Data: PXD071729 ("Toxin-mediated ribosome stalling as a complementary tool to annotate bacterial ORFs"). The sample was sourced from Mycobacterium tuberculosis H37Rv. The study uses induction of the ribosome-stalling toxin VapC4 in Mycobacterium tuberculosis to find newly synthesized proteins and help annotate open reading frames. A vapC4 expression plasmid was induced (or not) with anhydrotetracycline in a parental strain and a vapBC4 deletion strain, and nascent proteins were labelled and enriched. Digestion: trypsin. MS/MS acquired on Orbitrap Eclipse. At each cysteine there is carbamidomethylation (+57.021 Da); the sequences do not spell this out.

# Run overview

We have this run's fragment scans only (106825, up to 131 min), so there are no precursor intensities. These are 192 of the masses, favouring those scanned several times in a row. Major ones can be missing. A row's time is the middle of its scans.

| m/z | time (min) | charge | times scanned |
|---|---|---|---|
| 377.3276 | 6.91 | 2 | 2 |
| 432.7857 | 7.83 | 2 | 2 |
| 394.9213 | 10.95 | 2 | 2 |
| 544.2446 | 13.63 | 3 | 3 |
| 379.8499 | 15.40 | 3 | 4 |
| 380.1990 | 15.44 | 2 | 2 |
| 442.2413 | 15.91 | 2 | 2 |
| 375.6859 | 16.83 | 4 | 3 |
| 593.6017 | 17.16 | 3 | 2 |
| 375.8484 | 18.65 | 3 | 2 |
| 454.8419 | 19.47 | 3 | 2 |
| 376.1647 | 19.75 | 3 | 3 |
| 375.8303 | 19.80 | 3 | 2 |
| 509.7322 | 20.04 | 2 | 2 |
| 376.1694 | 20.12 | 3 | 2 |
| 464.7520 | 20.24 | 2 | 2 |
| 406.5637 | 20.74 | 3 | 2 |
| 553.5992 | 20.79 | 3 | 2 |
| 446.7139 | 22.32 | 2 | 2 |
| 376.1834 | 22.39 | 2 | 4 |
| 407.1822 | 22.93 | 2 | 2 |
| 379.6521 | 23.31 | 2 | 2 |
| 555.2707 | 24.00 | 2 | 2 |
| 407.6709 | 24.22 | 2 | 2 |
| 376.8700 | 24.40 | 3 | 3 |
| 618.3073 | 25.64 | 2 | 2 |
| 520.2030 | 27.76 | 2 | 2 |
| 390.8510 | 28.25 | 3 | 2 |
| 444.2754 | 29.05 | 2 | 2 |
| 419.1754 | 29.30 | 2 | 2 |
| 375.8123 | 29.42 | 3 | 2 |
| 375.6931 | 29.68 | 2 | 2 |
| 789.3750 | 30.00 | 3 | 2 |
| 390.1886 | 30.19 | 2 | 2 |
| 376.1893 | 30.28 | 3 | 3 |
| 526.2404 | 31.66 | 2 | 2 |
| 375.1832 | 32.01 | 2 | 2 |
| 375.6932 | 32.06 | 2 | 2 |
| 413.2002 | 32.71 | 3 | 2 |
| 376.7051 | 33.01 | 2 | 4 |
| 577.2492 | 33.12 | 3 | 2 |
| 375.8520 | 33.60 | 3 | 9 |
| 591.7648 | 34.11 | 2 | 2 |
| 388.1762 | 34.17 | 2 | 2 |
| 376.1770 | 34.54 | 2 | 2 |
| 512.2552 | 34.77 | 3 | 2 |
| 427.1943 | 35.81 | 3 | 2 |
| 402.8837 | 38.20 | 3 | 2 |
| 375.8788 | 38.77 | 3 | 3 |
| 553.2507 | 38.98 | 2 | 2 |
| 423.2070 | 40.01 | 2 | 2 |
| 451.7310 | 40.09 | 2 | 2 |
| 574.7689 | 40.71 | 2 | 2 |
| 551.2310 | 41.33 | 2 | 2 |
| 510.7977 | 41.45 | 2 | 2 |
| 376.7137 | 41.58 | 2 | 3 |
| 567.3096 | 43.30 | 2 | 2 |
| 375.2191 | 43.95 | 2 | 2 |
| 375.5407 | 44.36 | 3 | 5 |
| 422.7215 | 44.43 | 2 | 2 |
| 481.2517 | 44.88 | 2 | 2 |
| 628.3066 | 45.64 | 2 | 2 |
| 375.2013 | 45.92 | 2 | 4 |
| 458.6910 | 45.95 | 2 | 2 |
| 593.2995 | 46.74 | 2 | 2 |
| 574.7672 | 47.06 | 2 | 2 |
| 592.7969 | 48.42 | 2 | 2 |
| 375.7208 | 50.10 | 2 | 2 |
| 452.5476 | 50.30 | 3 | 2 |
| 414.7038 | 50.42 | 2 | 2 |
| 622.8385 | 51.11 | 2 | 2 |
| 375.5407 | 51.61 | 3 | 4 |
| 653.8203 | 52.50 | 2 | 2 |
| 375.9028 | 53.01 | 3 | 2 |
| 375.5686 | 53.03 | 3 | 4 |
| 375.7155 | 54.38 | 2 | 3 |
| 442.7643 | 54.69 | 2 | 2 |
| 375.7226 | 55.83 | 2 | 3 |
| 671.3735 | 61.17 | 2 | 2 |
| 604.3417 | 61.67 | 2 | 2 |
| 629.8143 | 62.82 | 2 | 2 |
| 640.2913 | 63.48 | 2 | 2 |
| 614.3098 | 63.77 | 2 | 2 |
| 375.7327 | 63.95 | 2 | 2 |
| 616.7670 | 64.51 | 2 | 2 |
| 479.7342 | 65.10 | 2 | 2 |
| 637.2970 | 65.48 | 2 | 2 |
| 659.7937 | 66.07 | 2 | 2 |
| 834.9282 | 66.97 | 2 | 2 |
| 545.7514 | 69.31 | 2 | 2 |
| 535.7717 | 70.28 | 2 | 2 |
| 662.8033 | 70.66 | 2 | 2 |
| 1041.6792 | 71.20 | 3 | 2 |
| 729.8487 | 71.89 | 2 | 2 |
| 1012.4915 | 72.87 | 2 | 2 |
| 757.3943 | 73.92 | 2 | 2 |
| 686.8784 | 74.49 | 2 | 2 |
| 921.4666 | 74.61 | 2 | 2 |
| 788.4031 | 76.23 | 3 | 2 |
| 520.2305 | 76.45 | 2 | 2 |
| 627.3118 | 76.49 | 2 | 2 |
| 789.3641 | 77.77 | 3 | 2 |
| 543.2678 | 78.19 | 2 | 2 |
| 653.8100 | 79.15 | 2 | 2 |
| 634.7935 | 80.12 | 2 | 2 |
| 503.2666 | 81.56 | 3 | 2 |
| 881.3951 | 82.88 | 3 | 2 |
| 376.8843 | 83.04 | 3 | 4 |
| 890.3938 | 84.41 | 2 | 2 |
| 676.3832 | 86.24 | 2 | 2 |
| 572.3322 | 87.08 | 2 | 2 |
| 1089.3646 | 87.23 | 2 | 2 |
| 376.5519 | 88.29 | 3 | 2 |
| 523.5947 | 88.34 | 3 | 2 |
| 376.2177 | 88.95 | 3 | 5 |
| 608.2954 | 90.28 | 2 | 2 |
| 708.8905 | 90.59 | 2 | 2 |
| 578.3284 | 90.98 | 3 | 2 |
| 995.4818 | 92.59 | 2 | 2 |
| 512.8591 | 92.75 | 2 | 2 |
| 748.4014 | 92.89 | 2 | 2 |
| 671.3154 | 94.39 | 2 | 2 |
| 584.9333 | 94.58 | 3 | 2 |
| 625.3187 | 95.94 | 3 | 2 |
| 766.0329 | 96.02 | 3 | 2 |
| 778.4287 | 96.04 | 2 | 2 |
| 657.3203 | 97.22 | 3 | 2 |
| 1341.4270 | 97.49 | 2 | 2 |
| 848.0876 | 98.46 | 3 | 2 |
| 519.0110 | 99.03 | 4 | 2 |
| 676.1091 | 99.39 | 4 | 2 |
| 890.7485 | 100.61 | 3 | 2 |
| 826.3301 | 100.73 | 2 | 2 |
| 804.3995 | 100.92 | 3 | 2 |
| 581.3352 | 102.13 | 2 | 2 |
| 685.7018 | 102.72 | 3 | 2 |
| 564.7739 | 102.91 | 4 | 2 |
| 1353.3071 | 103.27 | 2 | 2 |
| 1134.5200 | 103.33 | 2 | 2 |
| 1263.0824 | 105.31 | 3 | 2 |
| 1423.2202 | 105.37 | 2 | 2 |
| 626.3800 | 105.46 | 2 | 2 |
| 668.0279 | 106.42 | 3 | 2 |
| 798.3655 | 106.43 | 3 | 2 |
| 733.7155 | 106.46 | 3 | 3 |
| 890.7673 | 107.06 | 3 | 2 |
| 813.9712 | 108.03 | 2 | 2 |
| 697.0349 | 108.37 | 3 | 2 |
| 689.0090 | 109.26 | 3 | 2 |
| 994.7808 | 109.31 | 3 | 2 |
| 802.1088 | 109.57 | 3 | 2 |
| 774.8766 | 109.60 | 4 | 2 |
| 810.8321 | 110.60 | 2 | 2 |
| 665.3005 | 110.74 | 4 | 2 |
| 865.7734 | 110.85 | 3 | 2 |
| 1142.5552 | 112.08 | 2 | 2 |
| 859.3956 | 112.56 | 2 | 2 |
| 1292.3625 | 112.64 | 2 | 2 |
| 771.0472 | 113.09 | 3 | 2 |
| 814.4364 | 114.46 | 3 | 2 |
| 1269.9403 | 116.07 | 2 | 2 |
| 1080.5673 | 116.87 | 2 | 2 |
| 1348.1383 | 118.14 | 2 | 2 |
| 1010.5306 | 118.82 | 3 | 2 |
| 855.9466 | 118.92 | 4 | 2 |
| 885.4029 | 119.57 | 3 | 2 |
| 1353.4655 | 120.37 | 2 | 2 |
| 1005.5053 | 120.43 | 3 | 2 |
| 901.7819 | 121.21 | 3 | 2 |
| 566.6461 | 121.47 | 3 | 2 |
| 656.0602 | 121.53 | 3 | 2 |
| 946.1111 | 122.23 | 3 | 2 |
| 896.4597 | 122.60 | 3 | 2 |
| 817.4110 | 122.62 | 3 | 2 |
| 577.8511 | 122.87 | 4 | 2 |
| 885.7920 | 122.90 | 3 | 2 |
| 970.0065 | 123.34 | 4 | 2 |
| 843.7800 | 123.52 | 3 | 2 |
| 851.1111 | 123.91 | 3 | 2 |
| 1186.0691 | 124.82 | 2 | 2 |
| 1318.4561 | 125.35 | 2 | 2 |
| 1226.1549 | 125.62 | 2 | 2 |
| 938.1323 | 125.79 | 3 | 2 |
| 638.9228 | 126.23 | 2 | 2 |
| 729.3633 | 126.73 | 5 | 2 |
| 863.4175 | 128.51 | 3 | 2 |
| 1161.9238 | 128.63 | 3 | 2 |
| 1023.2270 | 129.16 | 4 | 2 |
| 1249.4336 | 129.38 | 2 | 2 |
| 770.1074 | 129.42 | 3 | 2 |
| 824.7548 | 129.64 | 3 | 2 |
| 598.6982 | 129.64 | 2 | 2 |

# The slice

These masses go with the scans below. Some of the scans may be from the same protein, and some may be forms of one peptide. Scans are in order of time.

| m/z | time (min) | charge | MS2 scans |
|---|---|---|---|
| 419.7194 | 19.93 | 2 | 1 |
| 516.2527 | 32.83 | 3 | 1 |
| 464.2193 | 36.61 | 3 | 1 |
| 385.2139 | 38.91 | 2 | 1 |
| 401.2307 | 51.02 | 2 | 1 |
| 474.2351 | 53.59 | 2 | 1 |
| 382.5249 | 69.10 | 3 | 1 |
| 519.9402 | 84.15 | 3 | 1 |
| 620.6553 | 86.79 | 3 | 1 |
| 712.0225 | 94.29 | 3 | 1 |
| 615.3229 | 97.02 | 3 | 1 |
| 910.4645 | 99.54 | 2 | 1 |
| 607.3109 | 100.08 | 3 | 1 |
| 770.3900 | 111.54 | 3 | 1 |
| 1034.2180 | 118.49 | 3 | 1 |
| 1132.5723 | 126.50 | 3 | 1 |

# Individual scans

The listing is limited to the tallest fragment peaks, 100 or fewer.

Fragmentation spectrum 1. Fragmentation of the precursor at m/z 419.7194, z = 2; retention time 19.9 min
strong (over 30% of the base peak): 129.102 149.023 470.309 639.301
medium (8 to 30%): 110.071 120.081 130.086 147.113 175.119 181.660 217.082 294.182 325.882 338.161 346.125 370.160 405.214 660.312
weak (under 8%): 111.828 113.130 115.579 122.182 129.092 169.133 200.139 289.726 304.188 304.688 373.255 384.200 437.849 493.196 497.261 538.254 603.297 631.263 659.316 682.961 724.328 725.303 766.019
Interpretation: AKTDEFK - very high, 99%
From: Protein translocase subunit SecA 1 (secA1, P9WGP5)
What each peak is: 120.081 = F immonium | 129.102 = y1-H2O | 130.086 = y1-NH3 | 147.113 = y1 | 200.139 = b2 | 294.182 = y2 | 346.125 = internal TDE | 384.200 = y6 2+ | 405.214 = y3-H2O | 493.196 = internal TDEF | 538.254 = y4 | 639.301 = y5

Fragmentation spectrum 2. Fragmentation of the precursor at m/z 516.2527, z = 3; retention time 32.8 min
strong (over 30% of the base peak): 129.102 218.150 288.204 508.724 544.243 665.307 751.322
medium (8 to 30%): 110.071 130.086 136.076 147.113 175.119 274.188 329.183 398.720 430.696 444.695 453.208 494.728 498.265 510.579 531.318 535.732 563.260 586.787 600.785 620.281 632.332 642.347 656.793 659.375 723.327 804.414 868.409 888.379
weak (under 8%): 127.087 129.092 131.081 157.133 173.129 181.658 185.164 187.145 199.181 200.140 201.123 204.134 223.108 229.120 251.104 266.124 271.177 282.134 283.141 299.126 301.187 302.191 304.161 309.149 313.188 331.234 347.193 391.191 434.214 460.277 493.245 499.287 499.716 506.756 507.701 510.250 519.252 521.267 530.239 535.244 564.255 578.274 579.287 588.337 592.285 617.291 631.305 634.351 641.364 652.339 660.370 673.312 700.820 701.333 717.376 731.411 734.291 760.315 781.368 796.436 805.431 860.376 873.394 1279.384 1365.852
Interpretation: RYNEGMHQAIEAK - very high, 99%
From: Protein translocase subunit SecA 1 (secA1, P9WGP5)
What each peak is: 110.071 = H immonium | 129.102 = y1-H2O | 130.086 = y1-NH3 | 136.076 = Y immonium | 147.113 = y1 | 200.140 = y2-H2O | 201.123 = y2-NH3 | 218.150 = y2 | 266.124 = internal HQ | 282.134 = b4 2+ | 313.188 = internal QAI | 329.183 = y3-H2O | 347.193 = y3 | 398.720 = y7 2+ | 434.214 = b3 | 444.695 = b7 2+ | 460.277 = y4 | 499.716 = b8-H2O 2+ | 508.724 = b8 2+ | 510.250 = p-H2O 3+ | 510.579 = p-NH3 3+ | 531.318 = y5 | 535.244 = b9-H2O 2+ | 535.732 = b9-NH3 2+ | 544.243 = b9 2+ | 563.260 = b4 | 592.285 = a5 | 600.785 = b10 2+ | 620.281 = b5 | 641.364 = y6-H2O | 642.347 = y6-NH3 | 656.793 = b11-NH3 2+ | 659.375 = y6 | 665.307 = b11 2+ | 700.820 = b12 2+ | 723.327 = a6 | 734.291 = b6-NH3 | 751.322 = b6 | 796.436 = y7 | 888.379 = b7

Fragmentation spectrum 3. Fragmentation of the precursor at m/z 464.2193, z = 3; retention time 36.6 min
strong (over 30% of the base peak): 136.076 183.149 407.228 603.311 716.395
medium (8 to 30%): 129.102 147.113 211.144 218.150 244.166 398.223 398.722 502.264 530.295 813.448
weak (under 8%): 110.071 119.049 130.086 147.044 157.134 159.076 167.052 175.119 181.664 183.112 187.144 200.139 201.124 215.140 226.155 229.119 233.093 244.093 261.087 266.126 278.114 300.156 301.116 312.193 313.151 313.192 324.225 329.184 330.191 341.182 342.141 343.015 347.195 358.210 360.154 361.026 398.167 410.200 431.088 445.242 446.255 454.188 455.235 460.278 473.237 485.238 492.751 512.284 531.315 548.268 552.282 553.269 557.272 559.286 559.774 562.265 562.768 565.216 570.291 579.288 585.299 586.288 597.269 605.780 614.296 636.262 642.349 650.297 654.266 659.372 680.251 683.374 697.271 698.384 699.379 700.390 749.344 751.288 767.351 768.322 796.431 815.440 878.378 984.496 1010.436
Against scan 2, the neutral mass is about 156.10 Da lighter. Shared peaks include that scan's y1, y2, y3, y4, y5, y6, y7 and y7 2+. Moved by the same mass: that scan's b3 to 278.114 (b2 here).
Interpretation: YNEGMHQAIEAK - very high, 99%
From: Protein translocase subunit SecA 1 (secA1, P9WGP5)
What each peak is: 110.071 = H immonium | 129.102 = y1-H2O | 130.086 = y1-NH3 | 136.076 = Y immonium | 147.113 = y1 | 200.139 = y2-H2O | 201.124 = y2-NH3 | 218.150 = y2 | 261.087 = b2-NH3 | 278.114 = b2 | 301.116 = internal NEG | 329.184 = y3-H2O | 330.191 = y6 2+ | 347.195 = y3 | 398.722 = y7 2+ | 454.188 = internal GMHQ | 455.235 = y8-H2O 2+ | 460.278 = y4 | 492.751 = y9 2+ | 531.315 = y5 | 548.268 = y10-H2O 2+ | 557.272 = y10 2+ | 605.780 = y11-NH3 2+ | 614.296 = y11 2+ | 642.349 = y6-NH3 | 659.372 = y6 | 796.431 = y7 | 984.496 = y9
Apparently also in the isolation window: IPITGSNPK/2 at m/z 463.77, with 211.144 = b2 | 244.166 = y2 | 358.210 = y3 | 445.242 = y4 | 502.264 = y5 | 603.311 = y6 | 683.374 = b7 | 716.395 = y7 | 813.448 = y8

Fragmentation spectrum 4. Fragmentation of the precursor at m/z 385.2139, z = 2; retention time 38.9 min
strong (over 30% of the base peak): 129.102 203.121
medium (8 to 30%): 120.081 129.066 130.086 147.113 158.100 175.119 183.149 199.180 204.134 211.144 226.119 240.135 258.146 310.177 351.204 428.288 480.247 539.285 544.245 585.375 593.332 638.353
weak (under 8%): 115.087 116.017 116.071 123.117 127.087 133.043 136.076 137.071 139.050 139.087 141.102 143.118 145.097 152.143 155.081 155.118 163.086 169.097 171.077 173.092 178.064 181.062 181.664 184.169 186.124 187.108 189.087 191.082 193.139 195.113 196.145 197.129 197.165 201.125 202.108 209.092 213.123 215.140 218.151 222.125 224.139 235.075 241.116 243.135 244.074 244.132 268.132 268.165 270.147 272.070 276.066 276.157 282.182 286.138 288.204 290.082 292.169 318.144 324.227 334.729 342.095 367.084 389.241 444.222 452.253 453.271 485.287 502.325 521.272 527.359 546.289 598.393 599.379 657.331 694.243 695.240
Interpretation: TVGVHEK - moderate, 75%
From: Protein translocase subunit SecA 1 (secA1, P9WGP5), if the peptide is right
What each peak is: 129.102 = y1-H2O | 130.086 = y1-NH3 | 147.113 = y1 | 201.125 = b2 | 240.135 = b3-H2O | 258.146 = b3 | 276.157 = y2
Apparently also in the isolation window: MVSTFGK/2 at m/z 385.20, with 204.134 = y2 | 351.204 = y3 | 452.253 = y4 | 539.285 = y5 | 638.353 = y6

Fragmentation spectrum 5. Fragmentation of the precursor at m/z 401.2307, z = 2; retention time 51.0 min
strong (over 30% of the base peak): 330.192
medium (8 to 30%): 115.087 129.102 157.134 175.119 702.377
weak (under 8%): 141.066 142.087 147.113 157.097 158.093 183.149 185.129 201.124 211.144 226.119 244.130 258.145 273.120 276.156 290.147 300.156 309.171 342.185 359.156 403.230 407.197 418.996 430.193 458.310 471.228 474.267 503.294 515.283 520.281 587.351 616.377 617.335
Interpretation: LAPLMEK - very high, 99%
From: Protein translocase subunit SecA 1 (secA1, P9WGP5)
What each peak is: 129.102 = y1-H2O | 147.113 = y1 | 157.134 = a2 | 185.129 = b2 | 258.145 = y2-H2O | 276.156 = y2 | 309.171 = y5 2+ | 407.197 = y3 | 520.281 = y4 | 617.335 = y5
Apparently also in the isolation window: ALADKDIALDR/3 at m/z 400.89, with 175.119 = y1 | 290.147 = y2 | 403.230 = y3 | 474.267 = y4 | 587.351 = y5 | 702.377 = y6

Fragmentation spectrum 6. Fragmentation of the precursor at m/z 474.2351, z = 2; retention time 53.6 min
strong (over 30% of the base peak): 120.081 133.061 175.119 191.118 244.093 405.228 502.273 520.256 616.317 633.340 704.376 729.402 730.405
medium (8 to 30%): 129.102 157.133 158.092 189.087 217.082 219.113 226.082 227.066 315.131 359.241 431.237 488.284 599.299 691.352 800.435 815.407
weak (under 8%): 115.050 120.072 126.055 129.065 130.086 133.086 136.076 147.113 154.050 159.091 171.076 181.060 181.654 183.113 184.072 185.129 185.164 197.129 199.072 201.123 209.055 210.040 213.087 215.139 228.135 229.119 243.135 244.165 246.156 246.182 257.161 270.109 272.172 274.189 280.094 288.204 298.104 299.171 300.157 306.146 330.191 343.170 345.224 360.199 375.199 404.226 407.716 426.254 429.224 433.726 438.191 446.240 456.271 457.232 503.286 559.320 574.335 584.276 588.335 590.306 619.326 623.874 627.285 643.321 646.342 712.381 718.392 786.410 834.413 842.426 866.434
Interpretation: DQALDMVR - very high, 99%
From: Protein translocase subunit SecA 1 (secA1, P9WGP5)
What each peak is: 158.092 = y1-NH3 | 175.119 = y1 | 226.082 = b2-H2O | 227.066 = b2-NH3 | 244.093 = b2 | 257.161 = y2-NH3 | 274.189 = y2 | 298.104 = b3-NH3 | 300.157 = internal ALD | 315.131 = b3 | 405.228 = y3 | 407.716 = y7-H2O 2+ | 520.256 = y4 | 616.317 = y5-NH3 | 633.340 = y5 | 704.376 = y6 | 815.407 = y7-NH3
Apparently also in the isolation window: FALNAANAR/2 at m/z 474.26, with 219.113 = b2 | 246.156 = y2 | 360.199 = y3 | 431.237 = y4 | 446.240 = b4 | 502.273 = y5 | 729.402 = y7 | 800.435 = y8

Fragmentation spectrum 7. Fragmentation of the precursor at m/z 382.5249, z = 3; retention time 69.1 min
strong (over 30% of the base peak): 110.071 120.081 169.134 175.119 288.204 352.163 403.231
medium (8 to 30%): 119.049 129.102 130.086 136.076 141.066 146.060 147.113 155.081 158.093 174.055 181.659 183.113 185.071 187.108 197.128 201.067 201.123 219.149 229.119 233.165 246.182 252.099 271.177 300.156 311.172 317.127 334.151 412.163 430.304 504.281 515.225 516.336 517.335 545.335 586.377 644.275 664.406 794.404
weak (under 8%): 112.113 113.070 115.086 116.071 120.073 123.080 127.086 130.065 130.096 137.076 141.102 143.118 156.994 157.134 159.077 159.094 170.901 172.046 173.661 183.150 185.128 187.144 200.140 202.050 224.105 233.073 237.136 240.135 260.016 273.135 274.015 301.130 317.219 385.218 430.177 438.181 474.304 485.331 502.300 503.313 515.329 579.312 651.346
Interpretation: DVHYEVDLR - very high, 99%
From: Protein translocase subunit SecA 1 (secA1, P9WGP5)
What each peak is: 110.071 = H immonium | 136.076 = Y immonium | 158.093 = y1-NH3 | 175.119 = y1 | 187.108 = a2 | 271.177 = y2-NH3 | 288.204 = y2 | 334.151 = b3-H2O | 352.163 = b3 | 385.218 = y3-H2O | 403.231 = y3 | 502.300 = y4 | 515.225 = b4 | 644.275 = b5 | 794.404 = y6

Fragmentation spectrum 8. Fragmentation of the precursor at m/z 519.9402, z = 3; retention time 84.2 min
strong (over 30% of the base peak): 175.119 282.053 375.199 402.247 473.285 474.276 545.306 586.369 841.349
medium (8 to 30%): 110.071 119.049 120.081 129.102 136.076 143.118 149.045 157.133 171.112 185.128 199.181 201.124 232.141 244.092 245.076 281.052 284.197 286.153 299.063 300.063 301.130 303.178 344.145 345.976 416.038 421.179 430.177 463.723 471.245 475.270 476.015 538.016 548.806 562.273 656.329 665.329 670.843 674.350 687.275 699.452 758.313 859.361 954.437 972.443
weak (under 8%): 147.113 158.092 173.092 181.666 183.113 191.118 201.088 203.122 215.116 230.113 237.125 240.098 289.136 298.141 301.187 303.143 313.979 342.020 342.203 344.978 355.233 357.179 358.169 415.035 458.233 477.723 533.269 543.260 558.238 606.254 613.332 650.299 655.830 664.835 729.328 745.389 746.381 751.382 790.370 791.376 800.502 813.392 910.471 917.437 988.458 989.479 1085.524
Interpretation: YHEQEATIIAVAGR - very high, 99%
From: Protein translocase subunit SecA 1 (secA1, P9WGP5)
What each peak is: 110.071 = H immonium | 136.076 = Y immonium | 143.118 = internal AV-CO | 157.133 = internal IA-CO | 158.092 = y1-NH3 | 171.112 = internal AV | 173.092 = internal AT | 175.119 = y1 | 185.128 = internal IA | 201.088 = internal EA | 215.116 = y2-NH3 | 232.141 = y2 | 284.197 = internal IAV | 286.153 = y3-NH3 | 301.130 = b2 | 303.178 = y3 | 344.145 = b5 2+ | 355.233 = internal IAVA | 402.247 = y4 | 421.179 = b7-H2O 2+ | 430.177 = b3 | 473.285 = y5 | 477.723 = b8-H2O 2+ | 558.238 = b4 | 586.369 = y6 | 687.275 = b5 | 699.452 = y7 | 758.313 = b6 | 800.502 = y8 | 841.349 = b7-H2O | 859.361 = b7 | 954.437 = b8-H2O | 972.443 = b8 | 1085.524 = b9

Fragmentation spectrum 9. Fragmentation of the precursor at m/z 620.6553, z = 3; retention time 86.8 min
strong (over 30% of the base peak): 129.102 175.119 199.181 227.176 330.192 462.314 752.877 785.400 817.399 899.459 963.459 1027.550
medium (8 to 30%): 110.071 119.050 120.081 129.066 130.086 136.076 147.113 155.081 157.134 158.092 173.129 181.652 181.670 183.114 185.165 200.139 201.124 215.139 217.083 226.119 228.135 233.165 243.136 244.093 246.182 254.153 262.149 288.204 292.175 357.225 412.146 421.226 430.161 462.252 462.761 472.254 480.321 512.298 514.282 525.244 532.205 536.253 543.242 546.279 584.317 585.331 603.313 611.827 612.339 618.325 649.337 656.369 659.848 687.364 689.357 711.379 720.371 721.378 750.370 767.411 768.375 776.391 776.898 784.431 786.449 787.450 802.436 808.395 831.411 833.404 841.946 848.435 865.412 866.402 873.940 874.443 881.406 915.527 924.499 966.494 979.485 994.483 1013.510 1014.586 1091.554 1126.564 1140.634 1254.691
Interpretation: ILEGENLKDQALDM(+15.99)VR - very high, 99%
From: Protein translocase subunit SecA 1 (secA1, P9WGP5)
What each peak is: 158.092 = y1-NH3 | 175.119 = y1 | 199.181 = a2 | 227.176 = b2 | 357.225 = y3-CH4SO | 421.226 = y3 | 430.161 = internal EGEN | 472.254 = y4-CH4SO | 514.282 = y9-CH4SO 2+ | 536.253 = y4 | 546.279 = y9 2+ | 649.337 = y5 | 659.848 = y11 2+ | 711.379 = b13-H2O 2+ | 720.371 = y6 | 752.877 = y13 2+ | 784.431 = y7-CH4SO | 785.400 = y14-CH4SO 2+ | 808.395 = y14-H2O 2+ | 817.399 = y14 2+ | 831.411 = y7-NH3 | 841.946 = y15-CH4SO 2+ | 848.435 = y7 | 865.412 = y15-NH3 2+ | 873.940 = y15 2+ | 874.443 = y15 2+ 13C | 899.459 = y8-CH4SO | 963.459 = y8 | 1027.550 = y9-CH4SO | 1091.554 = y9 | 1140.634 = y10-CH4SO | 1254.691 = y11-CH4SO

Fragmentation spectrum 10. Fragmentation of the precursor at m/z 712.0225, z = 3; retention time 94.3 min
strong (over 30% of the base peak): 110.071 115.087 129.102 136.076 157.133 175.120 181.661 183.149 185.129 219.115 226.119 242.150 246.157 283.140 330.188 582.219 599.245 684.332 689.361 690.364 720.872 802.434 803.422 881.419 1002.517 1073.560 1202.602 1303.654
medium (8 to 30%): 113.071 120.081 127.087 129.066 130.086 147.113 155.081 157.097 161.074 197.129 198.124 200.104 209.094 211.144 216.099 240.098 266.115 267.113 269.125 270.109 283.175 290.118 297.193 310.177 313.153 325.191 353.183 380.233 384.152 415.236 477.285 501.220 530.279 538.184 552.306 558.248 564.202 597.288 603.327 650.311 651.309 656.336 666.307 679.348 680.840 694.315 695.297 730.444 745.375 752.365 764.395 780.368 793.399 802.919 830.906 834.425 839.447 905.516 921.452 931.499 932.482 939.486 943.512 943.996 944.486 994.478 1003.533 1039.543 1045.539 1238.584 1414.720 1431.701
Interpretation: LAGMTGTAQTEAAELHEIYK - very high, 99%
From: Protein translocase subunit SecA 1 (secA1, P9WGP5)
What each peak is: 110.071 = H immonium | 129.102 = y1-H2O | 130.086 = y1-NH3 | 136.076 = Y immonium | 147.113 = y1 | 157.133 = a2 | 185.129 = b2 | 242.150 = b3 | 290.118 = internal GMT | 310.177 = y2 | 552.306 = y4 | 689.361 = y5 | 793.399 = y14-H2O 2+ | 802.434 = y6 | 830.906 = y15 2+ | 931.499 = y7 | 994.478 = b19 2+ | 1002.517 = y8 | 1073.560 = y9 | 1202.602 = y10 | 1303.654 = y11 | 1431.701 = y12

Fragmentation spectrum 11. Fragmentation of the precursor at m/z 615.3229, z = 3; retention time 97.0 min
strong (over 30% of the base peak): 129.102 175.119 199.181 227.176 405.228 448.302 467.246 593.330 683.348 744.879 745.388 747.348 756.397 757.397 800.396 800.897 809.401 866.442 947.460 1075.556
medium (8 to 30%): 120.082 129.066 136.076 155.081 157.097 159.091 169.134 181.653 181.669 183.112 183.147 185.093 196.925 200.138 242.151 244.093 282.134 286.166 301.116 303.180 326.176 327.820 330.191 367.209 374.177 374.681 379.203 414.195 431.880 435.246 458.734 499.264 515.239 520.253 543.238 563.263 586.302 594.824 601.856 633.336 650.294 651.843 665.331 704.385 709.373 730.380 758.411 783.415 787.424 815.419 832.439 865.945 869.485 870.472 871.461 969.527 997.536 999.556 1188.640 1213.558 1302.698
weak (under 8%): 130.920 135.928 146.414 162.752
Against scan 9, the neutral mass is about 16.00 Da lighter. Shared peaks include that scan's b2 and y1. Moved by the same mass: that scan's y3 to 405.228, y4 to 520.253, y5 to 633.336, y6 to 704.385, y7 to 832.439.
Interpretation: ILEGENLKDQALDMVR - very high, 99%
From: Protein translocase subunit SecA 1 (secA1, P9WGP5)
What each peak is: 175.119 = y1 | 199.181 = a2 | 227.176 = b2 | 301.116 = internal GEN | 405.228 = y3 | 520.253 = y4 | 594.824 = y10 2+ | 633.336 = y5 | 651.843 = y11 2+ | 704.385 = y6 | 744.879 = y13 2+ | 800.396 = y14-H2O 2+ | 800.897 = y14-H2O 2+ 13C | 809.401 = y14 2+ | 815.419 = y7-NH3 | 832.439 = y7 | 865.945 = y15 2+ | 866.442 = y15 2+ 13C | 947.460 = y8 | 1075.556 = y9 | 1188.640 = y10 | 1302.698 = y11

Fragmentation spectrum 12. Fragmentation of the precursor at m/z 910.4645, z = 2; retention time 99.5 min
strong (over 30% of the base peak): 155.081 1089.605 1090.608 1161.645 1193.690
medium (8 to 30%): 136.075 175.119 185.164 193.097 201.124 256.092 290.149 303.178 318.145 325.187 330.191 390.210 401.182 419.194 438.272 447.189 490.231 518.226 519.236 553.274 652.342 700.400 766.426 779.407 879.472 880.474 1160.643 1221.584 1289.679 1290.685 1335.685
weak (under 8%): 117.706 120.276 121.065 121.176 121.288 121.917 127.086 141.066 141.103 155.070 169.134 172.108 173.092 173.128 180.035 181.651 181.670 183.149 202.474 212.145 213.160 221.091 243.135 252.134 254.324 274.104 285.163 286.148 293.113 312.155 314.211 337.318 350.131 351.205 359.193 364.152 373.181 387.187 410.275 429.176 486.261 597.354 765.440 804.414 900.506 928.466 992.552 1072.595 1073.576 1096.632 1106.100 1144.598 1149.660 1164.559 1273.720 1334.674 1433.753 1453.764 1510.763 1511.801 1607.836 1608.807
Interpretation: GTDIVLGGNVDFLTDQR - high, 90%
From: Protein translocase subunit SecA 1 (secA1, P9WGP5)
What each peak is: 141.066 = b2-H2O | 175.119 = y1 | 256.092 = b3-H2O | 274.104 = b3 | 286.148 = y2-NH3 | 303.178 = y2 | 359.193 = a4 | 387.187 = b4 | 401.182 = y3-NH3 | 486.261 = b5 | 779.407 = y6 | 1164.559 = y10 | 1221.584 = y11 | 1334.674 = y12 | 1335.685 = y12 13C | 1433.753 = y13

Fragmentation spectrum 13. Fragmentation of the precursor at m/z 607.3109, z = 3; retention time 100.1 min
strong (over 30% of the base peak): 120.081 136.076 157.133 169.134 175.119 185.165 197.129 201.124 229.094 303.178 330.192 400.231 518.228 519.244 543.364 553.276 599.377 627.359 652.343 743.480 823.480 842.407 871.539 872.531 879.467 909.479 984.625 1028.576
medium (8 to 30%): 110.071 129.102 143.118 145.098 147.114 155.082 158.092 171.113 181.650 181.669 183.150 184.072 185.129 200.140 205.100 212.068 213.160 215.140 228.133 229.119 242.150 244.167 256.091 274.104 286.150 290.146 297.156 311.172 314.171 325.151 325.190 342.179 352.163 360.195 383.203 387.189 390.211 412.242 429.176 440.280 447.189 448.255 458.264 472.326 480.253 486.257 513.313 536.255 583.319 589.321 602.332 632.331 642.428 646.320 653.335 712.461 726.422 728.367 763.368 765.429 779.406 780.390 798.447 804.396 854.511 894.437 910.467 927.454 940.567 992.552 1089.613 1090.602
Same neutral mass as scan 12, at another charge. Shared peaks include scan 12's b3, b4, b5, y1, y2 and y6.
Interpretation: GTDIVLGGNVDFLTDQR - very high, 99%
From: Protein translocase subunit SecA 1 (secA1, P9WGP5)
What each peak is: 120.081 = F immonium | 158.092 = y1-NH3 | 175.119 = y1 | 256.091 = b3-H2O | 274.104 = b3 | 286.150 = y2-NH3 | 303.178 = y2 | 387.189 = b4 | 390.211 = y6 2+ | 458.264 = a5 | 486.257 = b5 | 632.331 = y5 | 779.406 = y6 | 894.437 = y7 | 909.479 = b10-NH3 | 910.467 = p 2+

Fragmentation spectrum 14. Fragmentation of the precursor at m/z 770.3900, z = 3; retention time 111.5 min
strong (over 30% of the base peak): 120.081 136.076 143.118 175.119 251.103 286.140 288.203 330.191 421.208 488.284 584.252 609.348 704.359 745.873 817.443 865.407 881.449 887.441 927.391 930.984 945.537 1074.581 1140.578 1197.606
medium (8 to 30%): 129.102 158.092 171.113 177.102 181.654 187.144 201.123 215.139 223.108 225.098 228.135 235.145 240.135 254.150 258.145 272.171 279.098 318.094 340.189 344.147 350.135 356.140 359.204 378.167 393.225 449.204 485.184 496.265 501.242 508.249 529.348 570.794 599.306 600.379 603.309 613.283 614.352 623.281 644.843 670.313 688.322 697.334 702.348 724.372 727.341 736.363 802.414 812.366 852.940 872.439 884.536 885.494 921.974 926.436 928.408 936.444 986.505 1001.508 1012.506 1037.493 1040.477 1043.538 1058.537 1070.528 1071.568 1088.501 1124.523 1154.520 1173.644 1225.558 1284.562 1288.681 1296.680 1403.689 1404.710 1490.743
Interpretation: VADYVGTLSDDVEKLTDAELR - very high, 99%
From: Protein translocase subunit SecA 1 (secA1, P9WGP5)
What each peak is: 136.076 = Y immonium | 143.118 = a2 | 158.092 = y1-NH3 | 171.113 = b2 | 175.119 = y1 | 187.144 = internal TL-CO | 201.123 = internal LS | 215.139 = internal TL | 251.103 = internal DY-CO | 258.145 = a3 | 279.098 = internal DY | 286.140 = b3 | 288.203 = y2 | 318.094 = internal SDD | 344.147 = internal DVE | 350.135 = internal ADY | 378.167 = internal DYV | 421.208 = a4 | 449.204 = b4 | 488.284 = y4 | 603.309 = y5 | 644.843 = y11 2+ | 702.348 = y12 2+ | 704.359 = y6 | 745.873 = y13 2+ | 802.414 = y14 2+ | 817.443 = y7 | 852.940 = y15 2+ | 872.439 = y16-H2O 2+ | 881.449 = y16 2+ | 921.974 = y17-H2O 2+ | 930.984 = y17 2+ | 945.537 = y8 | 1012.506 = y18 2+ | 1074.581 = y9 | 1173.644 = y10 | 1288.681 = y11 | 1403.689 = y12 | 1490.743 = y13
Apparently also in the isolation window: SHMEVLDDLNAIGFANGVGPGVYDIHSPR/4 at m/z 770.88, with 225.098 = b2 | 272.171 = y2 | 356.140 = b3 | 359.204 = y3 | 485.184 = b4 | 496.265 = y4 | 584.252 = b5 | 609.348 = y5 | 697.334 = b6 | 724.372 = y6 | 812.366 = b7 | 887.441 = y7 | 927.391 = b8 | 986.505 = y8 | 1040.477 = b9 | 1140.578 = y10 | 1154.520 = b10 | 1197.606 = y11 | 1225.558 = b11 | 1296.680 = y12

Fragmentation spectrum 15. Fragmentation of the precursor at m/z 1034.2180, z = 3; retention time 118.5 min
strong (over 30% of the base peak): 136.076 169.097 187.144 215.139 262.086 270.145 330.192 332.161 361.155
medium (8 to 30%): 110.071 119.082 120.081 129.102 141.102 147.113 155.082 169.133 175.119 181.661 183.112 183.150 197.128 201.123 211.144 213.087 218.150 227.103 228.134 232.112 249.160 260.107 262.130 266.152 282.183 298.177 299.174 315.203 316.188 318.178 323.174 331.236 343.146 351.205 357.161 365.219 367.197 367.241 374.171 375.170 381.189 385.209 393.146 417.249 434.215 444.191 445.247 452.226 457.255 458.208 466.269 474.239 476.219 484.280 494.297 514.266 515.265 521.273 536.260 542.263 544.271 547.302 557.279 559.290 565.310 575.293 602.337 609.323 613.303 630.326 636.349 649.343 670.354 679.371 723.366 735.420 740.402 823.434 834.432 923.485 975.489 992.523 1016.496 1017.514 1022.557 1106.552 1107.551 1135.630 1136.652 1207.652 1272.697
Interpretation: TLTCVLPAYLNALAGNGVHIVTVNDYLAK - very high, 99%
From: Protein translocase subunit SecA 1 (secA1, P9WGP5)
What each peak is: 110.071 = H immonium | 129.102 = y1-H2O | 136.076 = Y immonium | 147.113 = y1 | 187.144 = a2 | 197.128 = b2-H2O | 201.123 = y2-NH3 | 215.139 = b2 | 218.150 = y2 | 282.183 = internal LPA | 298.177 = b3-H2O | 299.174 = internal LNA | 316.188 = b3 | 331.236 = y3 | 332.161 = internal PAY | 343.146 = internal TCV-H2O | 357.161 = internal LTC-H2O | 361.155 = internal TCV | 375.170 = internal LTC | 445.247 = internal LPAY | 458.208 = b4-H2O | 474.239 = internal LTCV | 476.219 = b4 | 494.297 = y4 | 557.279 = b5-H2O | 559.290 = internal PAYLN | 575.293 = b5 | 609.323 = y5 | 630.326 = internal PAYLNA | 670.354 = b6-H2O | 723.366 = y6 | 923.485 = y8 | 1022.557 = y9 | 1135.630 = y10 | 1272.697 = y11

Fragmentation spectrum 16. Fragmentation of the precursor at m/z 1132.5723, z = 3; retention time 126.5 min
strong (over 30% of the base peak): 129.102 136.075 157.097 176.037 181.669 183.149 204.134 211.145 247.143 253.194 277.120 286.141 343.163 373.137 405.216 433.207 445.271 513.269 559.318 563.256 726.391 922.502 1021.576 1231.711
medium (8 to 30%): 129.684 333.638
Interpretation: GVEFVEDQLGIDNLYEAANSPLVSYLNNALK - high, 90%
From: Protein translocase subunit SecA 1 (secA1, P9WGP5)
What each peak is: 129.102 = a2 | 136.075 = Y immonium | 157.097 = b2 | 183.149 = internal PL-CO | 211.145 = internal PL | 247.143 = internal FV | 277.120 = internal EF | 286.141 = b3 | 343.163 = internal IDN | 373.137 = internal EDQ | 405.216 = a4 | 433.207 = b4 | 445.271 = y4 | 559.318 = y5 | 922.502 = y8 | 1021.576 = y9 | 1231.711 = y11

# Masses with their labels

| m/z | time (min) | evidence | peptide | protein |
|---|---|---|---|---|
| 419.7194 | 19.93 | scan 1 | AKTDEFK | secA1 |
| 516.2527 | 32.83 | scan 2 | RYNEGMHQAIEAK | secA1 |
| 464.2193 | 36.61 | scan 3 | YNEGMHQAIEAK | secA1 |
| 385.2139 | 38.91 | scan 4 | TVGVHEK (uncertain) | secA1, if the peptide is right |
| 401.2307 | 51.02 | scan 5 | LAPLMEK | secA1 |
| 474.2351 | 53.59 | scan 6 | DQALDMVR | secA1 |
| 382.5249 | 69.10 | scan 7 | DVHYEVDLR | secA1 |
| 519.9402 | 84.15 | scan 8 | YHEQEATIIAVAGR | secA1 |
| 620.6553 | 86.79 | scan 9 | ILEGENLKDQALDM(+15.99)VR | secA1 |
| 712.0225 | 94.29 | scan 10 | LAGMTGTAQTEAAELHEIYK | secA1 |
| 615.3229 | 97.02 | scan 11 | ILEGENLKDQALDMVR | secA1 |
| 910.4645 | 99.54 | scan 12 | GTDIVLGGNVDFLTDQR | secA1 |
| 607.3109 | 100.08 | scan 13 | GTDIVLGGNVDFLTDQR | secA1 |
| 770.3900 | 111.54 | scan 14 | VADYVGTLSDDVEKLTDAELR | secA1 |
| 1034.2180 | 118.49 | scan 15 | TLTCVLPAYLNALAGNGVHIVTVNDYLAK | secA1 |
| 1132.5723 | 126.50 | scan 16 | GVEFVEDQLGIDNLYEAANSPLVSYLNNALK | secA1 |

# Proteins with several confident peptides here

- Scans 1, 2, 3, 5, 6, 7, 8, 9, 10, 11, 12, 13, 14, 15 and 16: 13 peptides of Protein translocase subunit SecA 1 (secA1, P9WGP5). These scans cover residues 20-47, 108-136, 241-256, 266-296, 329-341, 368-387, 464-477, 491-507 and 662-677 of its 949 residues. Scan 4 may belong here too.